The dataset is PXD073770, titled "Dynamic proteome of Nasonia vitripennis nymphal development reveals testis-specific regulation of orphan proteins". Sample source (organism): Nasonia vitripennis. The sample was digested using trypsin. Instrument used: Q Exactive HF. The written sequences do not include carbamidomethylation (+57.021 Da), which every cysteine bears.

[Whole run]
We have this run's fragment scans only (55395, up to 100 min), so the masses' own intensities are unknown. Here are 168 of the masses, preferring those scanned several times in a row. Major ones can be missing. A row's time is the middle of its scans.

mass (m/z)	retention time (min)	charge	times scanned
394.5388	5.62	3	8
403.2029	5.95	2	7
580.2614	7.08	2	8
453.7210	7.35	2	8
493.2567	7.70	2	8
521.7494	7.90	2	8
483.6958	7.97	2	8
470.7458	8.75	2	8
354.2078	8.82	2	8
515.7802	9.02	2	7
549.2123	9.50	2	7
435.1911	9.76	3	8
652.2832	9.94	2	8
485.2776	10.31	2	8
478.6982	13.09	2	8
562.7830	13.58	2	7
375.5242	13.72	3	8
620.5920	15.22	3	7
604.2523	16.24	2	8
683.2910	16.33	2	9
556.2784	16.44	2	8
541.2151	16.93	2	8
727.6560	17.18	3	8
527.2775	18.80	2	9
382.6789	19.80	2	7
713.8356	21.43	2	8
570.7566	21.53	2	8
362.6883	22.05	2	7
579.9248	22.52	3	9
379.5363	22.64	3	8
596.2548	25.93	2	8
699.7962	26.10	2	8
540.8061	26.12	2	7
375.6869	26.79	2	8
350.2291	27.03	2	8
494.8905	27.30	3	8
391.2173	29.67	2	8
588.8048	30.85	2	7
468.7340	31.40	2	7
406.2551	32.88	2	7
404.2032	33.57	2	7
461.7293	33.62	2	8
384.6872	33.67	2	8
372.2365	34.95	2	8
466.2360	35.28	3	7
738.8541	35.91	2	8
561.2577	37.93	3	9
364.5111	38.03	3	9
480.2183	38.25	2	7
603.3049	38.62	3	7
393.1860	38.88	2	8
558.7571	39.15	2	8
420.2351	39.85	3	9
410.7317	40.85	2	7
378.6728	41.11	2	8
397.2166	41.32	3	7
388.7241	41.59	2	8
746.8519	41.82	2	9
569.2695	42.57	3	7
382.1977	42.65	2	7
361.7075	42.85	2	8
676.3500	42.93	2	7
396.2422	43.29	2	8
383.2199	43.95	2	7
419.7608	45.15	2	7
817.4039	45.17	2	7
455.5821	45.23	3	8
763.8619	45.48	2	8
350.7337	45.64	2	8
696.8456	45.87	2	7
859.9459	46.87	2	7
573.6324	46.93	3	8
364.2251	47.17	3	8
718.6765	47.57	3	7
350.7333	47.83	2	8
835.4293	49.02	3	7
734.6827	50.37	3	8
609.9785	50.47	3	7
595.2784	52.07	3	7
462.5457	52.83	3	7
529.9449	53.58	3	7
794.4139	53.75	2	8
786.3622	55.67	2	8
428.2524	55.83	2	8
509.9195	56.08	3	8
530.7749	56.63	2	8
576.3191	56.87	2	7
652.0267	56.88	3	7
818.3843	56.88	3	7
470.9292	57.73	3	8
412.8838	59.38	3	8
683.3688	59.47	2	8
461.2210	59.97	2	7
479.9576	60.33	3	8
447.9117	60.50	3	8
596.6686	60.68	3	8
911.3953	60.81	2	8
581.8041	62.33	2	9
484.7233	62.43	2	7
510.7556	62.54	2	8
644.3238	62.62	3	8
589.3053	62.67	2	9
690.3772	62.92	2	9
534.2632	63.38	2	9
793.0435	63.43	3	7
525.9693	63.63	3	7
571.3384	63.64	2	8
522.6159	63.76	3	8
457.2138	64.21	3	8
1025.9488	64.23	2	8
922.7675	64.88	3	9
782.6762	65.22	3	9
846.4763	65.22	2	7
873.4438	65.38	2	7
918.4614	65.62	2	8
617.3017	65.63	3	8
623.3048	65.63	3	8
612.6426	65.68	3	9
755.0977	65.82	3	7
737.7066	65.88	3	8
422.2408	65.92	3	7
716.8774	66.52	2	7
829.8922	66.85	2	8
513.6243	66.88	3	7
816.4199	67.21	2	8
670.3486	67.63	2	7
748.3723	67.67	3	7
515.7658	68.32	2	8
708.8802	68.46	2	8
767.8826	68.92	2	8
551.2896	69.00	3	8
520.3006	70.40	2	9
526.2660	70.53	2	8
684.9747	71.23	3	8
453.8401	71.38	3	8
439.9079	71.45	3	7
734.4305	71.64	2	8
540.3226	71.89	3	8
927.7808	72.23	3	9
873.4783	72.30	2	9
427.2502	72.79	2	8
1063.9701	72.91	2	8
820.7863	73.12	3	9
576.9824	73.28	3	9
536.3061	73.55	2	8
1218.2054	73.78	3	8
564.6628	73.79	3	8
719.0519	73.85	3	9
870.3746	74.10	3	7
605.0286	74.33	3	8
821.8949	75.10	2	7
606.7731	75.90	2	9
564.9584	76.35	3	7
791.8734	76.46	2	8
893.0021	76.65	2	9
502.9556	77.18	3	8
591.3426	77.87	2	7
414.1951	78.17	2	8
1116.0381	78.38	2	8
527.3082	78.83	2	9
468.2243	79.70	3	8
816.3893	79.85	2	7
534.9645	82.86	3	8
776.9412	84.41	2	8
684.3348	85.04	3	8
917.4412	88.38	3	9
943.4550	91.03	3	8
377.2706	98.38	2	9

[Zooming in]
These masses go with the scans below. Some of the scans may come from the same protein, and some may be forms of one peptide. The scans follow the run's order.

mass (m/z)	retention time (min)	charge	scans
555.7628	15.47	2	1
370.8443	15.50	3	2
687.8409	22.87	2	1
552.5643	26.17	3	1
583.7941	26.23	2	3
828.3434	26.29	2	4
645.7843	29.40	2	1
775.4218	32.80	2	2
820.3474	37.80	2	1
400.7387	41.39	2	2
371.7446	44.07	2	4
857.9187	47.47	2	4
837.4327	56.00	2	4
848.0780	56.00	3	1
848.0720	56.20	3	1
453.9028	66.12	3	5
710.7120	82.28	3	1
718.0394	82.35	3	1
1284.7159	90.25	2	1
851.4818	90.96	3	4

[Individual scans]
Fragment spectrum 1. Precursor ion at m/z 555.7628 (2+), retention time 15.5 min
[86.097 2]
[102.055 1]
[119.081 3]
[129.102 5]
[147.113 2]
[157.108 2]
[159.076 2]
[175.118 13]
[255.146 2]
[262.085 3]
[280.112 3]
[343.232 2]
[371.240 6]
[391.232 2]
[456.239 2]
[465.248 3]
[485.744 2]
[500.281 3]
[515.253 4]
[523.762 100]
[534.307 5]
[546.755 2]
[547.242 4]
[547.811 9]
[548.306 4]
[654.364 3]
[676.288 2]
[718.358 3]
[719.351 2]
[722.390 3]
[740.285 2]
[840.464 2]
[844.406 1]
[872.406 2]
Ion assignments: 175.118 is y1 +R, 371.240 is y3 +PV, 500.281 is y4 +E, 740.285 is b5, 157.108 is y1-H2O, 676.288 is b5-CH4SO, 872.406 is b7-CH4SO, 280.112 is a2, 523.762 is precursor-CH4SO++, 546.755 is precursor-H2O++, 547.242 is precursor-NH3++, 102.055 is imm. E
Potential peptides:
#1 CFM(ox)REPVR | 0.90
From: Eukaryotic initiation factor 4A (A0A7M7TC19)

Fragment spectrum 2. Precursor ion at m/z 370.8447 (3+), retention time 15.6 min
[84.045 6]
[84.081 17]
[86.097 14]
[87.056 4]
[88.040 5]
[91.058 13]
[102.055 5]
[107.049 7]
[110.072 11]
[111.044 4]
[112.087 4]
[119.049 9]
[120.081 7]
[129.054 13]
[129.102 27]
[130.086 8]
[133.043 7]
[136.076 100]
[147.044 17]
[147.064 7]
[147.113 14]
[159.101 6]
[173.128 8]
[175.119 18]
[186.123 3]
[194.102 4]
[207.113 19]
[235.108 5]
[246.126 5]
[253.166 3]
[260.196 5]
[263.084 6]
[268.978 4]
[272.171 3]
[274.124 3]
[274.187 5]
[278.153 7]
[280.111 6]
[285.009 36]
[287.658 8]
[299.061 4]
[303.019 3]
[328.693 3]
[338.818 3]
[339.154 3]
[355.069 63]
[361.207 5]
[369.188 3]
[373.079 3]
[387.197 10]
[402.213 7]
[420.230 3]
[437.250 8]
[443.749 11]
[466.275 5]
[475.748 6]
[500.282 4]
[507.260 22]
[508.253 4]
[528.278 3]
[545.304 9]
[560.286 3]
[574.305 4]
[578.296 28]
Ion assignments: 175.119 is y1 +R, 274.187 is y2 +V, 186.123 is y3++ +P, 500.282 is y4 +E, 328.693 is y5++ +R, 402.213 is y6++ +M(ox), 475.748 is y7++ +F, 443.749 is y7-CH4SO++, 133.043 is a1, 280.111 is a2, 84.045 is imm. E-H2O, 102.055 is imm. E, 112.087 is imm. R-NH3, 120.081 is imm. F
Potential peptides:
#1 CFM(ox)REPVR | 0.90
From: Eukaryotic initiation factor 4A (A0A7M7TC19)

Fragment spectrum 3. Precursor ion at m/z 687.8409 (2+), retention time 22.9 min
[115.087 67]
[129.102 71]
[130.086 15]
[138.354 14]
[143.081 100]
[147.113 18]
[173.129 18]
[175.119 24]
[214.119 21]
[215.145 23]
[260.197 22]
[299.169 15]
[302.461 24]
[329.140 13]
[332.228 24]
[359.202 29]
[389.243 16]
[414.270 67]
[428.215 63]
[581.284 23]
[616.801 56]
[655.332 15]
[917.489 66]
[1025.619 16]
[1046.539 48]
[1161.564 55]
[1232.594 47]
Ion assignments: 147.113 is y1 +K, 332.228 is y3 +GK, 917.489 is y8, 1046.539 is y9 +E, 1161.564 is y10 +D, 581.284 is y10++, 1232.594 is y11 +A, 616.801 is y11++, 143.081 is b2 +AA, 214.119 is b3 +A, 329.140 is b4 +D, 129.102 is y1-H2O, 130.086 is y1-NH3, 414.270 is y4-NH3, 115.087 is a2
Potential peptides:
#1 AAADEDELEVGKK | 0.99
From: Heparan-alpha-glucosaminide N-acetyltransferase catalytic domain-containing protein (A0A7M7G2P9)

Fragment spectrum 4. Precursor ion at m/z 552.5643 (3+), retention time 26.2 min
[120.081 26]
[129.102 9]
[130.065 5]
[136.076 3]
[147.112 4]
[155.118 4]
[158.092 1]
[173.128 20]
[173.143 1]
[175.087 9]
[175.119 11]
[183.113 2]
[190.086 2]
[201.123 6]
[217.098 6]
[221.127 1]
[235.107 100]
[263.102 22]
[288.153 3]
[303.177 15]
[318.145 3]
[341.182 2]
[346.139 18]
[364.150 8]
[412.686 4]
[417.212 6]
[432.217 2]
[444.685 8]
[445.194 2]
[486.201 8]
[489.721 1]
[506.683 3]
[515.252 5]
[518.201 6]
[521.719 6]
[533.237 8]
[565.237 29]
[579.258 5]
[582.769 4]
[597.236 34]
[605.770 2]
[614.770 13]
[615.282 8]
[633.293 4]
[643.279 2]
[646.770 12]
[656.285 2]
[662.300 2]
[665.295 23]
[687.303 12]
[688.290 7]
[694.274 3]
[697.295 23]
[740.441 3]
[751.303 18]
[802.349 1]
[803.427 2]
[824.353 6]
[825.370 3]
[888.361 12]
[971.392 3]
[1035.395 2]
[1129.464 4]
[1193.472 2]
Ion assignments: 175.119 is y1 +R, 303.177 is y2 +Q, 432.217 is y3 +E, 579.258 is y4 +M(ox), 694.274 is y5 +D, 751.303 is y6 +G, 888.361 is y7 +H, 444.685 is y7++, 1035.395 is y8 +M(ox), 518.201 is y8++, 1193.472 is y10 +SA, 597.236 is y10++, 646.770 is y11++ +V, 697.295 is y12++ +T, 263.102 is b2 +DF, 364.150 is b3 +T, 158.092 is y1-NH3, 515.252 is y4-CH4SO, 687.303 is y6-CH4SO, 412.686 is y7-CH4SO++, 971.392 is y8-CH4SO, 486.201 is y8-CH4SO++, 1129.464 is y10-CH4SO, 565.237 is y10-CH4SO++, 614.770 is y11-CH4SO++, 665.295 is y12-CH4SO++, 688.290 is y12-H2O++, 346.139 is b3-H2O, 235.107 is a2, 173.128 is TV-CO internal, 183.113 is TV-H2O internal, 201.123 is TV internal, 288.153 is TVS internal, 120.081 is imm. F
Potential peptides:
#1 DFTVSAM(ox)HGDM(ox)EQR | 0.99
From: Eukaryotic initiation factor 4A (A0A7M7TC19)

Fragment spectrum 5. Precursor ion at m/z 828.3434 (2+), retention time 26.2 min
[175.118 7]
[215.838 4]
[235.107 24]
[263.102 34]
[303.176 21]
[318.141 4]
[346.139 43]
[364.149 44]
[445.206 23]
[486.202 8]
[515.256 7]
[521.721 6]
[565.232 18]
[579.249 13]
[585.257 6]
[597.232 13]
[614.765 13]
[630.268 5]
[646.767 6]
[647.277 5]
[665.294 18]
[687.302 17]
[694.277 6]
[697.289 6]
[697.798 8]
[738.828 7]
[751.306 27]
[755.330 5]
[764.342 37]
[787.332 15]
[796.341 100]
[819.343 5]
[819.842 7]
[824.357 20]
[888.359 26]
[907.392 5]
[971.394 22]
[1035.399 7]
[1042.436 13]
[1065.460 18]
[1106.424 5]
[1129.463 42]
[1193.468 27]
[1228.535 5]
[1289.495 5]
Same neutral mass as scan 4, at another charge and at about the same time. Shared peaks include scan 4's y5, y6, y7, y8, y10, y10++, y11++ and y12++.
Ion assignments: 175.118 is y1 +R, 303.176 is y2 +Q, 579.249 is y4 +M(ox)E, 694.277 is y5 +D, 751.306 is y6 +G, 888.359 is y7 +H, 1035.399 is y8 +M(ox), 1106.424 is y9 +A, 1193.468 is y10 +S, 597.232 is y10++, 646.767 is y11++ +V, 697.289 is y12++ +T, 263.102 is b2 +DF, 364.149 is b3 +T, 515.256 is y4-CH4SO, 687.302 is y6-CH4SO, 824.357 is y7-CH4SO, 971.394 is y8-CH4SO, 1042.436 is y9-CH4SO, 1129.463 is y10-CH4SO, 565.232 is y10-CH4SO++, 1228.535 is y11-CH4SO, 614.765 is y11-CH4SO++, 665.294 is y12-CH4SO++, 346.139 is b3-H2O, 445.206 is b4-H2O, 235.107 is a2, 796.341 is precursor-CH4SO++, 819.343 is precursor-H2O++, 819.842 is precursor-NH3++
Potential peptides:
#1 DFTVSAM(ox)HGDM(ox)EQR | 0.99
From: Eukaryotic initiation factor 4A (A0A7M7TC19)

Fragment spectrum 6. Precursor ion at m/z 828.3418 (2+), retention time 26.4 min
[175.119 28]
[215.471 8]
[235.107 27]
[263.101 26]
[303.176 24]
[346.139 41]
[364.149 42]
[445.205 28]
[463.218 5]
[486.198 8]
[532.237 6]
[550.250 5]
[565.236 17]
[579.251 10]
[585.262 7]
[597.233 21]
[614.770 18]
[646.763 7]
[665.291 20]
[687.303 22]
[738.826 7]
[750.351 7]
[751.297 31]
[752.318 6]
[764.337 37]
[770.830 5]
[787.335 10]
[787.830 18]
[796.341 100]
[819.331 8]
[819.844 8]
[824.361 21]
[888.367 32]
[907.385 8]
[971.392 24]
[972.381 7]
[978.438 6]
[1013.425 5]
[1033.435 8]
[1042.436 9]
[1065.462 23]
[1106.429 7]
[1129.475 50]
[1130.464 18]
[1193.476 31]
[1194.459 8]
Same neutral mass as scan 4, at another charge and at about the same time. Shared peaks include scan 4's y1, y2, y4, y6, y7, y10, y10++ and y11++.
Ion assignments: 175.119 is y1 +R, 303.176 is y2 +Q, 579.251 is y4 +M(ox)E, 751.297 is y6 +GD, 888.367 is y7 +H, 1106.429 is y9 +AM(ox), 1193.476 is y10 +S, 597.233 is y10++, 646.763 is y11++ +V, 770.830 is y13++ +FT, 263.101 is b2 +DF, 364.149 is b3 +T, 463.218 is b4 +V, 550.250 is b5 +S, 687.303 is y6-CH4SO, 824.361 is y7-CH4SO, 971.392 is y8-CH4SO, 1042.436 is y9-CH4SO, 565.236 is y10-CH4SO++, 614.770 is y11-CH4SO++, 738.826 is y13-CH4SO++, 346.139 is b3-H2O, 445.205 is b4-H2O, 532.237 is b5-H2O, 1013.425 is b10-CH4SO, 235.107 is a2, 796.341 is precursor-CH4SO++, 819.331 is precursor-H2O++, 819.844 is precursor-NH3++
Potential peptides:
#1 DFTVSAM(ox)HGDM(ox)EQR | 0.99
From: Eukaryotic initiation factor 4A (A0A7M7TC19)

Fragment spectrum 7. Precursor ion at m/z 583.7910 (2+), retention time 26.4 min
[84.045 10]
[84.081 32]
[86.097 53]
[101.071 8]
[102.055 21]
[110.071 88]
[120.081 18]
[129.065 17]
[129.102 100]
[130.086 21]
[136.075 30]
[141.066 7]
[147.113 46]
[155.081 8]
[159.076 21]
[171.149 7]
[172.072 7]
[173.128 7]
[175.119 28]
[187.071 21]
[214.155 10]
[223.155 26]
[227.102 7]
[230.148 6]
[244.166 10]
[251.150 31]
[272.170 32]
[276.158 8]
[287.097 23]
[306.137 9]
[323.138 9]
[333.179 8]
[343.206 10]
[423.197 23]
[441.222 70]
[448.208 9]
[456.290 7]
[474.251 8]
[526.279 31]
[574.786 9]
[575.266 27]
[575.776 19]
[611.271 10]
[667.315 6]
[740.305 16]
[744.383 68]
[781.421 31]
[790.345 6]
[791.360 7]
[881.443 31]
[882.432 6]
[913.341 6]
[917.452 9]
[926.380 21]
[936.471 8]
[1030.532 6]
Ion assignments: 175.119 is y1 +R, 272.170 is y2 +P, 343.206 is y3 +A, 456.290 is y4 +L, 744.383 is y6 +CQ, 881.443 is y7 +H, 441.222 is y7++, 526.279 is y9++ +GL, 423.197 is b4, 448.208 is b8++, 574.786 is precursor-H2O++, 575.266 is precursor-NH3++, 223.155 is LH-CO internal, 251.150 is LH internal, 84.045 is imm. Q-NH3, 86.097 is imm. L/I, 101.071 is imm. Q, 110.071 is imm. H
Potential peptides:
#1 DGLHCQLAPR | 0.99
From: Heparan-alpha-glucosaminide N-acetyltransferase catalytic domain-containing protein (A0A7M7G2P9)

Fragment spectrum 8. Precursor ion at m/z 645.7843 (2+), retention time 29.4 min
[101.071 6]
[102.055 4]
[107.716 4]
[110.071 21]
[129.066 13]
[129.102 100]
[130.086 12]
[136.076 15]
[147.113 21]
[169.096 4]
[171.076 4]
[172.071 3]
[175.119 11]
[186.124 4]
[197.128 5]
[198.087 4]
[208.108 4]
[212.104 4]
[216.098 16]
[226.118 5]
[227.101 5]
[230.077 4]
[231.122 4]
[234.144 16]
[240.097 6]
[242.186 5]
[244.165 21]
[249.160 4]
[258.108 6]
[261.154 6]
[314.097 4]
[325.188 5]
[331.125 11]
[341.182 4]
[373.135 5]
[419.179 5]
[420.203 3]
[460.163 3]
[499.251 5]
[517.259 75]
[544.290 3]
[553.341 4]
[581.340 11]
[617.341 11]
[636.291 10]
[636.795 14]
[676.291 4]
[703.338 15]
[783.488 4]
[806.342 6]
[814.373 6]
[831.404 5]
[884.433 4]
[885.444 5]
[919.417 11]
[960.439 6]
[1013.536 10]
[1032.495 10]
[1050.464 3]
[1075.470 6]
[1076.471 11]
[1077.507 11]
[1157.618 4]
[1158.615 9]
Ion assignments: 147.113 is y1 +K, 234.144 is y2 +S, 420.203 is y4 +GE, 517.259 is y5 +P, 703.338 is y6 +W, 831.404 is y7 +Q, 960.439 is y8 +E, 1075.470 is y9 +D, 216.098 is b2 +TN, 331.125 is b3 +D, 460.163 is b4 +E, 129.102 is y1-H2O, 130.086 is y1-NH3, 499.251 is y5-H2O, 814.373 is y7-NH3, 198.087 is b2-H2O, 314.097 is b3-NH3, 373.135 is DEQ internal, 101.071 is imm. Q, 102.055 is imm. E
Potential peptides:
#1 TNDEQWPGESK | 0.99
From: a variant or close relative of Eukaryotic initiation factor 4A (A0A7M7TC19)

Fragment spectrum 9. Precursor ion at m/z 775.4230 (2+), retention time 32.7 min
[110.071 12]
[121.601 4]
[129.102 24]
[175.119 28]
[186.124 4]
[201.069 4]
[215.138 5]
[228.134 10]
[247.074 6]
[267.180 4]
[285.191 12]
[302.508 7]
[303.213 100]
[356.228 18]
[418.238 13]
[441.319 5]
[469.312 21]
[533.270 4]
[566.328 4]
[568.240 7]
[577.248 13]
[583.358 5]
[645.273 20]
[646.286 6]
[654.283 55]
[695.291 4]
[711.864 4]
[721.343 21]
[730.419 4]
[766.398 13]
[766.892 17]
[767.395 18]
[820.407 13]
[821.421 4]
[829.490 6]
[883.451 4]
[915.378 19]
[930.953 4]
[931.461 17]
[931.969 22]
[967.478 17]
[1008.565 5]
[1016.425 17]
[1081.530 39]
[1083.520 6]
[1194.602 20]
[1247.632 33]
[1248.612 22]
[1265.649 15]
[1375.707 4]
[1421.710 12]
Ion assignments: 175.119 is y1 +R, 303.213 is y2 +K, 418.238 is y3 +D, 533.270 is y4 +D, 721.343 is y6 +TS, 820.407 is y7 +V, 967.478 is y8 +F, 1081.530 is y9 +N, 1194.602 is y10 +I, 1265.649 is y11 +A, 1421.710 is y13 +GV, 186.124 is b2 +KG, 285.191 is b3 +V, 356.228 is b4 +A, 469.312 is b5 +I, 583.358 is b6 +N, 730.419 is b7 +F, 829.490 is b8 +V, 1247.632 is b12, 1375.707 is b13 +K, 1248.612 is y11-NH3, 267.180 is b3-H2O, 566.328 is b6-NH3, 441.319 is a5, 766.892 is precursor-NH3++, 228.134 is IN internal, 767.395 is precursor-NH3++ M+1
Potential peptides:
#1 KGVAINFVTSDDKR | 0.99
From: Eukaryotic initiation factor 4A (A0A7M7TC19)

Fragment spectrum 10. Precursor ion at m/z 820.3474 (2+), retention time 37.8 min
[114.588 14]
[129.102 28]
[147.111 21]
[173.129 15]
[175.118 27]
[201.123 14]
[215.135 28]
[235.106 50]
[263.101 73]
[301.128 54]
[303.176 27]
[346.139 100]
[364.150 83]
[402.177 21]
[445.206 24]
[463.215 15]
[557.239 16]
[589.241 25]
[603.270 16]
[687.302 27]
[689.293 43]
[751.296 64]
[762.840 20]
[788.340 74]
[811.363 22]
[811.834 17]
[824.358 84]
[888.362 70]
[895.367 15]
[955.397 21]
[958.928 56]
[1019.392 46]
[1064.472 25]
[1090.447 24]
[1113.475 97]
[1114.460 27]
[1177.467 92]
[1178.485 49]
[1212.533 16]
Against scan 6, the neutral mass is about 15.99 Da lighter. Shared peaks include scan 6's b2, b3, b4, y1, y2, y6 and y7. Shifted by that mass, divided by the ion's charge: scan 6's y9 to 1090.447, y10 to 1177.467, y10++ to 589.241, y13++ to 762.840.
Ion assignments: 175.118 is y1 +R, 303.176 is y2 +Q, 751.296 is y6, 888.362 is y7 +H, 1019.392 is y8 +M, 1090.447 is y9 +A, 1177.467 is y10 +S, 589.241 is y10++, 689.293 is y12++ +TV, 762.840 is y13++ +F, 263.101 is b2 +DF, 364.150 is b3 +T, 463.215 is b4 +V, 687.302 is y6-CH4SO, 824.358 is y7-CH4SO, 955.397 is y8-CH4SO, 1113.475 is y10-CH4SO, 557.239 is y10-CH4SO++, 1212.533 is y11-CH4SO, 346.139 is b3-H2O, 445.206 is b4-H2O, 603.270 is b6-H2O, 235.106 is a2, 788.340 is precursor-CH4SO++, 811.834 is precursor-NH3++, 173.129 is TV-CO internal, 201.123 is TV internal
Potential peptides:
#1 DFTVSAMHGDM(ox)EQR | 0.99
From: Eukaryotic initiation factor 4A (A0A7M7TC19)

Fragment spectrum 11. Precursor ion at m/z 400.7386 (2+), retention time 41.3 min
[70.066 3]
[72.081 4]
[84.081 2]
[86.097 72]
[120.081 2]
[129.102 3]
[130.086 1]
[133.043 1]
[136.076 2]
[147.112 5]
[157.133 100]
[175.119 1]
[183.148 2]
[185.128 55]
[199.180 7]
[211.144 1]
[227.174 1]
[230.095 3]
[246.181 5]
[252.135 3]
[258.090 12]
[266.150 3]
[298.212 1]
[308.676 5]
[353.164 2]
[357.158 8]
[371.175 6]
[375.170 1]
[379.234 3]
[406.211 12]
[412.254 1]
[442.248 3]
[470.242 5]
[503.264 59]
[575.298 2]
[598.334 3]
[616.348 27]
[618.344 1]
Ion assignments: 147.112 is y1 +K, 246.181 is y2 +V, 406.211 is y3 +C, 503.264 is y4 +P, 252.135 is y4++, 616.348 is y5 +L, 308.676 is y5++, 185.128 is b2 +AI, 298.212 is b3 +L, 129.102 is y1-H2O, 130.086 is y1-NH3, 157.133 is a2, 183.148 is LP-CO internal, 199.180 is IL-CO internal, 211.144 is LP internal, 227.174 is IL internal, 230.095 is PC-CO internal, 258.090 is PC internal, 357.158 is PCV internal, 371.175 is LPC internal, 470.242 is LPCV internal, 70.066 is imm. P, 72.081 is imm. V, 84.081 is imm. K-NH3, 86.097 is imm. L/I, 133.043 is imm. C(cam)
Potential peptides:
#1 AILPCVK | 0.99
From: Eukaryotic initiation factor 4A (A0A7M7TC19)

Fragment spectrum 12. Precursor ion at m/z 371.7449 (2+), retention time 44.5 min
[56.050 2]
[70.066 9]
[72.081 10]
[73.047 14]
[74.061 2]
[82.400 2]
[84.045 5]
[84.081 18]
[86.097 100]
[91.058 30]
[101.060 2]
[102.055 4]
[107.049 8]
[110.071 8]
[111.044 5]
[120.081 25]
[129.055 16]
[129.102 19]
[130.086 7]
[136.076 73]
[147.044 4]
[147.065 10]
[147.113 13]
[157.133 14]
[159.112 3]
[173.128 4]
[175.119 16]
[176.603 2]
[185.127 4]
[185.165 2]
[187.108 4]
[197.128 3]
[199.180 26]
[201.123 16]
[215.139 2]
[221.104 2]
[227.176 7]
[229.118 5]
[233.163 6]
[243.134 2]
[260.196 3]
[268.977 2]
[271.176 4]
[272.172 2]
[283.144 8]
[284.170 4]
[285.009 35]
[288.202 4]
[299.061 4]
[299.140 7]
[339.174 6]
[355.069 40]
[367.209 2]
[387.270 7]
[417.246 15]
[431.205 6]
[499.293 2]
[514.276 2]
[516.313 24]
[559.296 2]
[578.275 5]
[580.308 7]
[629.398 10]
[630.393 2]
Ion assignments: none made
Potential peptides: not identified

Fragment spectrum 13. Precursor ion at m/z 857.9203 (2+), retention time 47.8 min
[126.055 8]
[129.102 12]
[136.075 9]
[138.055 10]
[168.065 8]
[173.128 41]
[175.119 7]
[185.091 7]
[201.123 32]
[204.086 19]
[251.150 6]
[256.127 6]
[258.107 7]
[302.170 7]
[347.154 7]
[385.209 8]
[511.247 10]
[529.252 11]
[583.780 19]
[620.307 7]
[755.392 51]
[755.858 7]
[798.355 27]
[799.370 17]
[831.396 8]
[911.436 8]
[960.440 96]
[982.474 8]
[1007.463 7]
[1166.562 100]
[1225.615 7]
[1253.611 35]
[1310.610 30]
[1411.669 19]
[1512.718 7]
Ion assignments: 175.119 is y1 +R, 798.355 is y6, 911.436 is y7 +I, 982.474 is y8 +A, 1166.562 is y10 +PS, 583.780 is y10++, 1253.611 is y11 +S, 1310.610 is y12 +G, 1411.669 is y13 +T, 1512.718 is y14 +T, 201.123 is b2 +TV, 302.170 is b3 +T, 385.209 is b4-H2O, 529.252 is b6-H2O, 173.128 is a2, 185.091 is SP internal, 256.127 is PSA internal, 347.154 is TTGS internal
Potential peptides:
#1 TVTTGSPSAINTTFCR selected as M+2 | 0.99
From: MARVEL domain-containing protein (100677986, A0A7M7QYB1)

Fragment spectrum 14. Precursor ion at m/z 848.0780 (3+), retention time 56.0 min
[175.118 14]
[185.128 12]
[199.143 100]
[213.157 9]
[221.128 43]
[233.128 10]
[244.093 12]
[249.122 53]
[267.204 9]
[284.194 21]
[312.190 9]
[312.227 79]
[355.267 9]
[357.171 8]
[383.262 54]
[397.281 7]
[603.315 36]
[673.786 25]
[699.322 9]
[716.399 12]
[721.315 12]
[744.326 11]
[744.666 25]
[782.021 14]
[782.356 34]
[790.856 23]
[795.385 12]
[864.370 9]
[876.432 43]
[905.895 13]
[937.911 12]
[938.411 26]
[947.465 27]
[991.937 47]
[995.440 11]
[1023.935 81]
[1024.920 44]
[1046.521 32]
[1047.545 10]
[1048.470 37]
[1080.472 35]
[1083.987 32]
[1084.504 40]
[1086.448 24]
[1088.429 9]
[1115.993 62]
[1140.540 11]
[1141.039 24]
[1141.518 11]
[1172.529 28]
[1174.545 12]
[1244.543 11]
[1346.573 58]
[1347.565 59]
Ion assignments: 175.118 is y1 +R, 603.315 is y6, 716.399 is y7 +I, 876.432 is y8 +C, 947.465 is y9 +A, 1084.504 is y10 +H, 1244.543 is y11 +C, 790.856 is y14++ +HAQ, 864.370 is y15++ +M(ox), 937.911 is y16++ +F, 1023.935 is y18++ +GD, 1080.472 is y19++ +L, 1115.993 is y20++ +A, 744.326 is y20+++, 1172.529 is y21++ +I, 782.021 is y21+++, 199.143 is b2 +VV, 312.227 is b3 +I, 383.262 is b4 +A, 782.356 is y14-NH3++, 991.937 is y18-CH4SO++, 1048.470 is y19-CH4SO++, 1083.987 is y20-CH4SO++, 1140.540 is y21-CH4SO++, 721.315 is b13-NH3++, 355.267 is a4, 185.128 is IA internal, 213.157 is VI internal, 284.194 is VIA internal, 397.281 is VIAL internal, 744.666 is y20+++ M+1, 938.411 is y16++ M+1, 1141.039 is y21-CH4SO++ M+1
Potential peptides:
#1 VVIALGDFM(ox)HAQCHACIGGTNVR | 0.99
From: Eukaryotic initiation factor 4A (A0A7M7TC19)

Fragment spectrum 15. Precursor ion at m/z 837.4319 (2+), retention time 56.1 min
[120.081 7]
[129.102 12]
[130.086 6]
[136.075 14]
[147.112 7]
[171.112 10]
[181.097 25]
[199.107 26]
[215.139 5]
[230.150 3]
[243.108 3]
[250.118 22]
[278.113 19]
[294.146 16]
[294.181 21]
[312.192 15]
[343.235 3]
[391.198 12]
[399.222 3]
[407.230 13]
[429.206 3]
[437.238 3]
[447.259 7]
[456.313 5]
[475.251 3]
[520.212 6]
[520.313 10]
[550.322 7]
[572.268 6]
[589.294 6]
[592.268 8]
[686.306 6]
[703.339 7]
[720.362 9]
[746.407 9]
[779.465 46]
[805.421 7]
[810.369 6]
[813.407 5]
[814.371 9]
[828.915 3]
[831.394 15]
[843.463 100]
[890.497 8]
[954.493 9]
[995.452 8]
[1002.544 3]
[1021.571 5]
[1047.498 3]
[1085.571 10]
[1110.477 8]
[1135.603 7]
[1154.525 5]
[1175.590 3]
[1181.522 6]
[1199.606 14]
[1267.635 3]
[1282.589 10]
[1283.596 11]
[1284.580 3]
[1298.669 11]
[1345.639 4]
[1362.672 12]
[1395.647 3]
Ion assignments: none made
Potential peptides: no reliable match

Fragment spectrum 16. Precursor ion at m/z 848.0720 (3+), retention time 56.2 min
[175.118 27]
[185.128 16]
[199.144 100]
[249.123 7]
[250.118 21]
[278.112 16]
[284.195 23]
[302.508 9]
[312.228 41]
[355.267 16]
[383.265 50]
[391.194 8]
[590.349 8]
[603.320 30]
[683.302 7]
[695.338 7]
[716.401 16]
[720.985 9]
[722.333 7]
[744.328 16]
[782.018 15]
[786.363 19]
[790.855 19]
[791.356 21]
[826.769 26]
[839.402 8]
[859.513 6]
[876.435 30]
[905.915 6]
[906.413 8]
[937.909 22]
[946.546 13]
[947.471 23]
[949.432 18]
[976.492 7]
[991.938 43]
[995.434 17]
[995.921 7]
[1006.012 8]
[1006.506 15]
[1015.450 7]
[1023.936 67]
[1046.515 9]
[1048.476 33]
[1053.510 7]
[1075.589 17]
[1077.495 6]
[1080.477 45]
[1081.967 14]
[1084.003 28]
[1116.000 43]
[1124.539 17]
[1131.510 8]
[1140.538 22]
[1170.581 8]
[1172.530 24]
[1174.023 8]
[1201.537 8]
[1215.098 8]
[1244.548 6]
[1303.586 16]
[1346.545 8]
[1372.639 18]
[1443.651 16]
Same precursor as scan 14 and at about the same time. The peaks in common include scan 14's y9, y11, y14++, y16++, y18++, y19++, y20++ and y21++.
Ion assignments: 175.118 is y1 +R, 603.320 is y6, 716.401 is y7 +I, 876.435 is y8 +C, 947.471 is y9 +A, 1244.548 is y11 +CH, 1372.639 is y12 +Q, 1443.651 is y13 +A, 722.333 is y13++, 790.855 is y14++ +H, 937.909 is y16++ +FM(ox), 995.434 is y17++ +D, 1023.936 is y18++ +G, 1080.477 is y19++ +L, 1116.000 is y20++ +A, 1172.530 is y21++ +I, 199.144 is b2 +VV, 312.228 is b3 +I, 383.265 is b4 +A, 1170.581 is b11, 905.915 is y16-CH4SO++, 991.938 is y18-CH4SO++, 1048.476 is y19-CH4SO++, 1084.003 is y20-CH4SO++, 1140.538 is y21-CH4SO++, 355.267 is a4, 185.128 is IA internal, 284.195 is VIA internal, 791.356 is y14++ M+1, 906.413 is y16-CH4SO++ M+1
Potential peptides:
#1 VVIALGDFM(ox)HAQCHACIGGTNVR | 0.99
From: Eukaryotic initiation factor 4A (A0A7M7TC19)

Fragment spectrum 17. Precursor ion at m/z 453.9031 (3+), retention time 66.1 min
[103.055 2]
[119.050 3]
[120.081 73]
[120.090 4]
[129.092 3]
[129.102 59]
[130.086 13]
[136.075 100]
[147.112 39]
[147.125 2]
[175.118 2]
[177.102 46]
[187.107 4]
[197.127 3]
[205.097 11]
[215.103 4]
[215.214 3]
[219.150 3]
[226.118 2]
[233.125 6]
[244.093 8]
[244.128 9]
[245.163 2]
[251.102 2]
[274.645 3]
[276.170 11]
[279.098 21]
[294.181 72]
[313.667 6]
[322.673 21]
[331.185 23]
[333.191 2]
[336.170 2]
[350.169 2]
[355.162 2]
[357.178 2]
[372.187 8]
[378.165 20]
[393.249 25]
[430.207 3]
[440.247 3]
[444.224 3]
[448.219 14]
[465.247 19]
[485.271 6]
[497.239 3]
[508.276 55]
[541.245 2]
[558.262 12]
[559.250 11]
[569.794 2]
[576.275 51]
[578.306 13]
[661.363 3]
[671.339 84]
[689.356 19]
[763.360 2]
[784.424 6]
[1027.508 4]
Ion assignments: 147.112 is y1 +K, 294.181 is y2 +F, 393.249 is y3 +V, 197.127 is y3++, 508.276 is y4 +D, 671.339 is y5 +Y, 336.170 is y5++, 784.424 is y6 +I, 1027.508 is y8 +DQ, 578.306 is y9++ +K, 205.097 is b2 +GF, 333.191 is b3 +K, 448.219 is b4 +D, 576.275 is b5 +Q, 689.356 is b6 +I, 129.102 is y1-H2O, 130.086 is y1-NH3, 276.170 is y2-H2O, 569.794 is y9-NH3++, 430.207 is b4-H2O, 558.262 is b5-H2O, 559.250 is b5-NH3, 177.102 is a2, 661.363 is a6, 187.107 is DV-CO internal, 215.103 is DV internal, 244.093 is DQ internal, 244.128 is KD internal, 251.102 is YD-CO internal, 279.098 is YD internal, 357.178 is DQI internal, 372.187 is KDQ internal, 378.165 is YDV internal, 485.271 is KDQI internal, 120.081 is imm. F, 136.075 is imm. Y
Potential peptides:
#1 GFKDQIYDVFK | 0.99
From: Eukaryotic initiation factor 4A (A0A7M7TC19)

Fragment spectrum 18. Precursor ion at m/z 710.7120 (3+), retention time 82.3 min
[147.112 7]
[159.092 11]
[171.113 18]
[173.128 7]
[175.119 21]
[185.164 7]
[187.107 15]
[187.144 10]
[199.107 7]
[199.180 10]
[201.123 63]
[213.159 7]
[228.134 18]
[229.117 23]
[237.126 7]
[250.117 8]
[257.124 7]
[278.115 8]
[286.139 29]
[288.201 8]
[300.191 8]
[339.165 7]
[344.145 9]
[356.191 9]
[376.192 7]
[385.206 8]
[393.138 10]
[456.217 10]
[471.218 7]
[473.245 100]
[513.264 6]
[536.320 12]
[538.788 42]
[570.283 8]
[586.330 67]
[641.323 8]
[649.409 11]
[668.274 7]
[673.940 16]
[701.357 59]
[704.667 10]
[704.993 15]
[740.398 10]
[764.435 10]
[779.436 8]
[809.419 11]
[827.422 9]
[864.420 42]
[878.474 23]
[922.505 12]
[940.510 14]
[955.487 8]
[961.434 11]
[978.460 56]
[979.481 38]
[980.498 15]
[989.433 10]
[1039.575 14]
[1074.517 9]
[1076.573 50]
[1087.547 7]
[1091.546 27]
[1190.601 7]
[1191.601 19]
Ion assignments: 175.119 is y1 +R, 376.192 is y3 +SN, 473.245 is y4 +P, 237.126 is y4++, 586.330 is y5 +L, 701.357 is y6 +D, 864.420 is y7 +Y, 978.460 is y8 +N, 1091.546 is y9 +I, 1190.601 is y10 +V, 980.498 is y17++, 171.113 is b2 +GI, 286.139 is b3 +D, 385.206 is b4 +V, 513.264 is b5 +Q, 641.323 is b6 +Q, 740.398 is b7 +V, 827.422 is b8 +S, 940.510 is b9 +L, 1039.575 is b10 +V, 456.217 is y4-NH3, 961.434 is y8-NH3, 1074.517 is y9-NH3, 922.505 is b9-H2O, 173.128 is SL-CO internal, 185.164 is LV-CO internal, 187.107 is VS internal, 201.123 is SL internal, 213.159 is LV internal, 228.134 is VQ internal, 250.117 is NY-CO internal, 257.124 is QQ internal, 278.115 is NY internal, 300.191 is VSL internal, 356.191 is VQQ internal, 393.138 is NYD internal, 471.218 is DVQQ internal
Potential peptides:
#1 GIDVQQVSLVINYDLPSNR | 0.99
From: Eukaryotic initiation factor 4A (A0A7M7TC19)
Probably mixed in: DLDPTNDLTFLR, charge 2, m/z 710.36; its peaks: 229.117 is b2, 288.201 is y2, 344.145 is b3, 536.320 is y4, 878.474 is y7, 1076.573 is y9, 1191.601 is y10

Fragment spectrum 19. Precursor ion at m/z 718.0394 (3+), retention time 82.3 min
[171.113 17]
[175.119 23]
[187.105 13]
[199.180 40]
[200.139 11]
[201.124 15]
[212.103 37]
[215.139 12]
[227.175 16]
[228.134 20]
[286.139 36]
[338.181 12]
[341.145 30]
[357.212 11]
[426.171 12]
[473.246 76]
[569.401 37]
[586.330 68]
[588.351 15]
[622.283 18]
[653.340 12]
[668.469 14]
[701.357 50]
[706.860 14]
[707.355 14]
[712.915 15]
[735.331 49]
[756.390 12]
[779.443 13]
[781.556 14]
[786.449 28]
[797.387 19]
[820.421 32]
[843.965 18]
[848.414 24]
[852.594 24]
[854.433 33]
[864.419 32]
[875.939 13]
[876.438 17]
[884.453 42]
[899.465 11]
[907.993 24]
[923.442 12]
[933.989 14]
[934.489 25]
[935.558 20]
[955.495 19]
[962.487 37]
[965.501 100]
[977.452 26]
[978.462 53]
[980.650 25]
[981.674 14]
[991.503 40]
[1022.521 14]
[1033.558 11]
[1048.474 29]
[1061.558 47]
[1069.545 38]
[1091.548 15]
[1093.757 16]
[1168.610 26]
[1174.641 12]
Ion assignments: none made
Potential peptides: unidentified

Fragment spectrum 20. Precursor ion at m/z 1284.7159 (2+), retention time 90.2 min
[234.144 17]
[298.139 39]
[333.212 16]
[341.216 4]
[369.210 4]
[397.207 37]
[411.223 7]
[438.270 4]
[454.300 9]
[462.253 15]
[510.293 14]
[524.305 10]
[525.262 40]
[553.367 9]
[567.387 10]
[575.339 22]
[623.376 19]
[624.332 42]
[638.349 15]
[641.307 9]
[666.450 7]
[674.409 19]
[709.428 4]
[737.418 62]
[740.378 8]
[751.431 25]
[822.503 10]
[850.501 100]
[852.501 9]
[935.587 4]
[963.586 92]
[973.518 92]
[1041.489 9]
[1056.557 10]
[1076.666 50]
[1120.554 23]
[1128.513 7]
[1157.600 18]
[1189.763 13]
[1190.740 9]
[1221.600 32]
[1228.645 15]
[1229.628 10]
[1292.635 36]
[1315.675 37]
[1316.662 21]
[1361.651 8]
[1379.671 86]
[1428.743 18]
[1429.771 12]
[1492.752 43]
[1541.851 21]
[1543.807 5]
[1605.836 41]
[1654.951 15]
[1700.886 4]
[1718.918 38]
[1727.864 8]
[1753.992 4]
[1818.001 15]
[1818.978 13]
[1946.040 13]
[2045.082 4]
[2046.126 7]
Ion assignments: 234.144 is y2 +SK, 333.212 is y3 +V, 462.253 is y4 +E, 575.339 is y5 +L, 674.409 is y6 +V, 973.518 is y9 +PSD, 1120.554 is y10 +M(ox), 1221.600 is y11 +T, 1292.635 is y12 +A, 1379.671 is y13 +S, 1492.752 is y14 +L, 1605.836 is y15 +L, 1718.918 is y16 +I, 1818.001 is y17 +V, 1946.040 is y18 +Q, 524.305 is b5, 623.376 is b6 +V, 751.431 is b7 +Q, 850.501 is b8 +V, 963.586 is b9 +I, 1076.666 is b10 +L, 1189.763 is b11 +L, 1056.557 is y10-CH4SO, 1157.600 is y11-CH4SO, 1228.645 is y12-CH4SO, 1315.675 is y13-CH4SO, 1361.651 is y13-H2O, 1753.992 is y17-CH4SO, 822.503 is a8, 935.587 is a9, 298.139 is PAE internal, 341.216 is QVI internal, 397.207 is PAEV internal, 411.223 is LPAE internal, 454.300 is QVIL internal, 525.262 is PAEVQ internal, 624.332 is PAEVQV internal
Potential peptides:
#1 LLPAEVQVILLSATM(ox)PSDVLEVSK | 0.99
From: Eukaryotic initiation factor 4A (A0A7M7TC19)

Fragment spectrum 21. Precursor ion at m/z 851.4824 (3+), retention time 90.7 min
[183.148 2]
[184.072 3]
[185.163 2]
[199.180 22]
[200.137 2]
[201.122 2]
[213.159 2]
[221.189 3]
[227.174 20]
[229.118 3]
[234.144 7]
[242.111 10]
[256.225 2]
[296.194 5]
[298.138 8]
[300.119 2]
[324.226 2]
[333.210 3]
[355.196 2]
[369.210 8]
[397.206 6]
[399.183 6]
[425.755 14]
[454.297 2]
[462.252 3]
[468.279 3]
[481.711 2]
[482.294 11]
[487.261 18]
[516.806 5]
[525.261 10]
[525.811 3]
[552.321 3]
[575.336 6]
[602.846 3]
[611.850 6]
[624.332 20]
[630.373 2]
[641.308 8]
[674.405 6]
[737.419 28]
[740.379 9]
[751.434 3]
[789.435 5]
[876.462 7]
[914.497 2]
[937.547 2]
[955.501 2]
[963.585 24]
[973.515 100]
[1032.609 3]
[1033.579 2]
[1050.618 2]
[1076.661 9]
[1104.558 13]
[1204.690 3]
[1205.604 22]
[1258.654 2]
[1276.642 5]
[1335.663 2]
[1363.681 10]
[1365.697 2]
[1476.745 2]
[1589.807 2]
Against scan 20, this peptide measures about 15.99 Da lighter. Recurring here: scan 20's b9, b10, y2, y3, y4, y5, y6 and y9. Moved by the same mass: scan 20's y10 to 1104.558, y11 to 1205.604, y12 to 1276.642, y13 to 1363.681, y14 to 1476.745.
Ion assignments: 234.144 is y2 +SK, 333.210 is y3 +V, 462.252 is y4 +E, 575.336 is y5 +L, 674.405 is y6 +V, 789.435 is y7 +D, 876.462 is y8 +S, 973.515 is y9 +P, 487.261 is y9++, 1104.558 is y10 +M, 1205.604 is y11 +T, 1276.642 is y12 +A, 1363.681 is y13 +S, 1476.745 is y14 +L, 227.174 is b2 +LL, 324.226 is b3 +P, 751.434 is b7, 963.585 is b9 +VI, 1076.661 is b10 +L, 955.501 is y9-H2O, 199.180 is a2, 185.163 is VI-CO internal, 201.122 is LS internal, 213.159 is VI internal, 229.118 is EV internal, 298.138 is PAE internal, 300.119 is PSD internal, 397.206 is PAEV internal, 399.183 is PSDV internal, 454.297 is QVIL internal, 525.261 is PAEVQ internal, 624.332 is PAEVQV internal, 641.308 is PSDVLE internal
Potential peptides:
#1 LLPAEVQVILLSATMPSDVLEVSK | 0.99
From: Eukaryotic initiation factor 4A (A0A7M7TC19)

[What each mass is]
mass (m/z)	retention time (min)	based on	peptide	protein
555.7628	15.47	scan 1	CFM(ox)REPVR	Eukaryotic initiation factor 4A (A0A7M7TC19)
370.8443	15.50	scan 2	CFM(ox)REPVR	Eukaryotic initiation factor 4A (A0A7M7TC19)
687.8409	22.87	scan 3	AAADEDELEVGKK	Heparan-alpha-glucosaminide N-acetyltransferase catalytic domain-containing protein (A0A7M7G2P9)
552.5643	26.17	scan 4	DFTVSAM(ox)HGDM(ox)EQR	Eukaryotic initiation factor 4A (A0A7M7TC19)
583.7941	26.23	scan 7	DGLHCQLAPR	Heparan-alpha-glucosaminide N-acetyltransferase catalytic domain-containing protein (A0A7M7G2P9)
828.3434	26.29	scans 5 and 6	DFTVSAM(ox)HGDM(ox)EQR	Eukaryotic initiation factor 4A (A0A7M7TC19)
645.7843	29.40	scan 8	TNDEQWPGESK	a variant or close relative of Eukaryotic initiation factor 4A (A0A7M7TC19)
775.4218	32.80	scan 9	KGVAINFVTSDDKR	Eukaryotic initiation factor 4A (A0A7M7TC19)
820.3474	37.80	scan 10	DFTVSAMHGDM(ox)EQR	Eukaryotic initiation factor 4A (A0A7M7TC19)
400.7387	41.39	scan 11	AILPCVK	Eukaryotic initiation factor 4A (A0A7M7TC19)
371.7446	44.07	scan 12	unlabelled	-
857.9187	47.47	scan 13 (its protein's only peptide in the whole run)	TVTTGSPSAINTTFCR selected as M+2	MARVEL domain-containing protein (A0A7M7QYB1) (rests on one peptide)
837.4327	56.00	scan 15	unlabelled	-
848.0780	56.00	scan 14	VVIALGDFM(ox)HAQCHACIGGTNVR	Eukaryotic initiation factor 4A (A0A7M7TC19)
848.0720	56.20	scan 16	VVIALGDFM(ox)HAQCHACIGGTNVR	Eukaryotic initiation factor 4A (A0A7M7TC19)
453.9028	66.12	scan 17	GFKDQIYDVFK	Eukaryotic initiation factor 4A (A0A7M7TC19)
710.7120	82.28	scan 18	GIDVQQVSLVINYDLPSNR	Eukaryotic initiation factor 4A (A0A7M7TC19)
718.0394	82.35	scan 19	unlabelled	-
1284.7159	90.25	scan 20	LLPAEVQVILLSATM(ox)PSDVLEVSK	Eukaryotic initiation factor 4A (A0A7M7TC19)
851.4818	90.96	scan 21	LLPAEVQVILLSATMPSDVLEVSK	Eukaryotic initiation factor 4A (A0A7M7TC19)

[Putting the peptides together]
- Scans 1, 2, 4, 5, 6, 8, 9, 10, 11, 14, 16, 17, 18, 20 and 21: 9 peptides of Eukaryotic initiation factor 4A (A0A7M7TC19) or of its close relatives.
- Scans 3 and 7: 2 peptides of Heparan-alpha-glucosaminide N-acetyltransferase catalytic domain-containing protein (A0A7M7G2P9). These scans cover residues 98-107 and 170-182 of its 569 residues.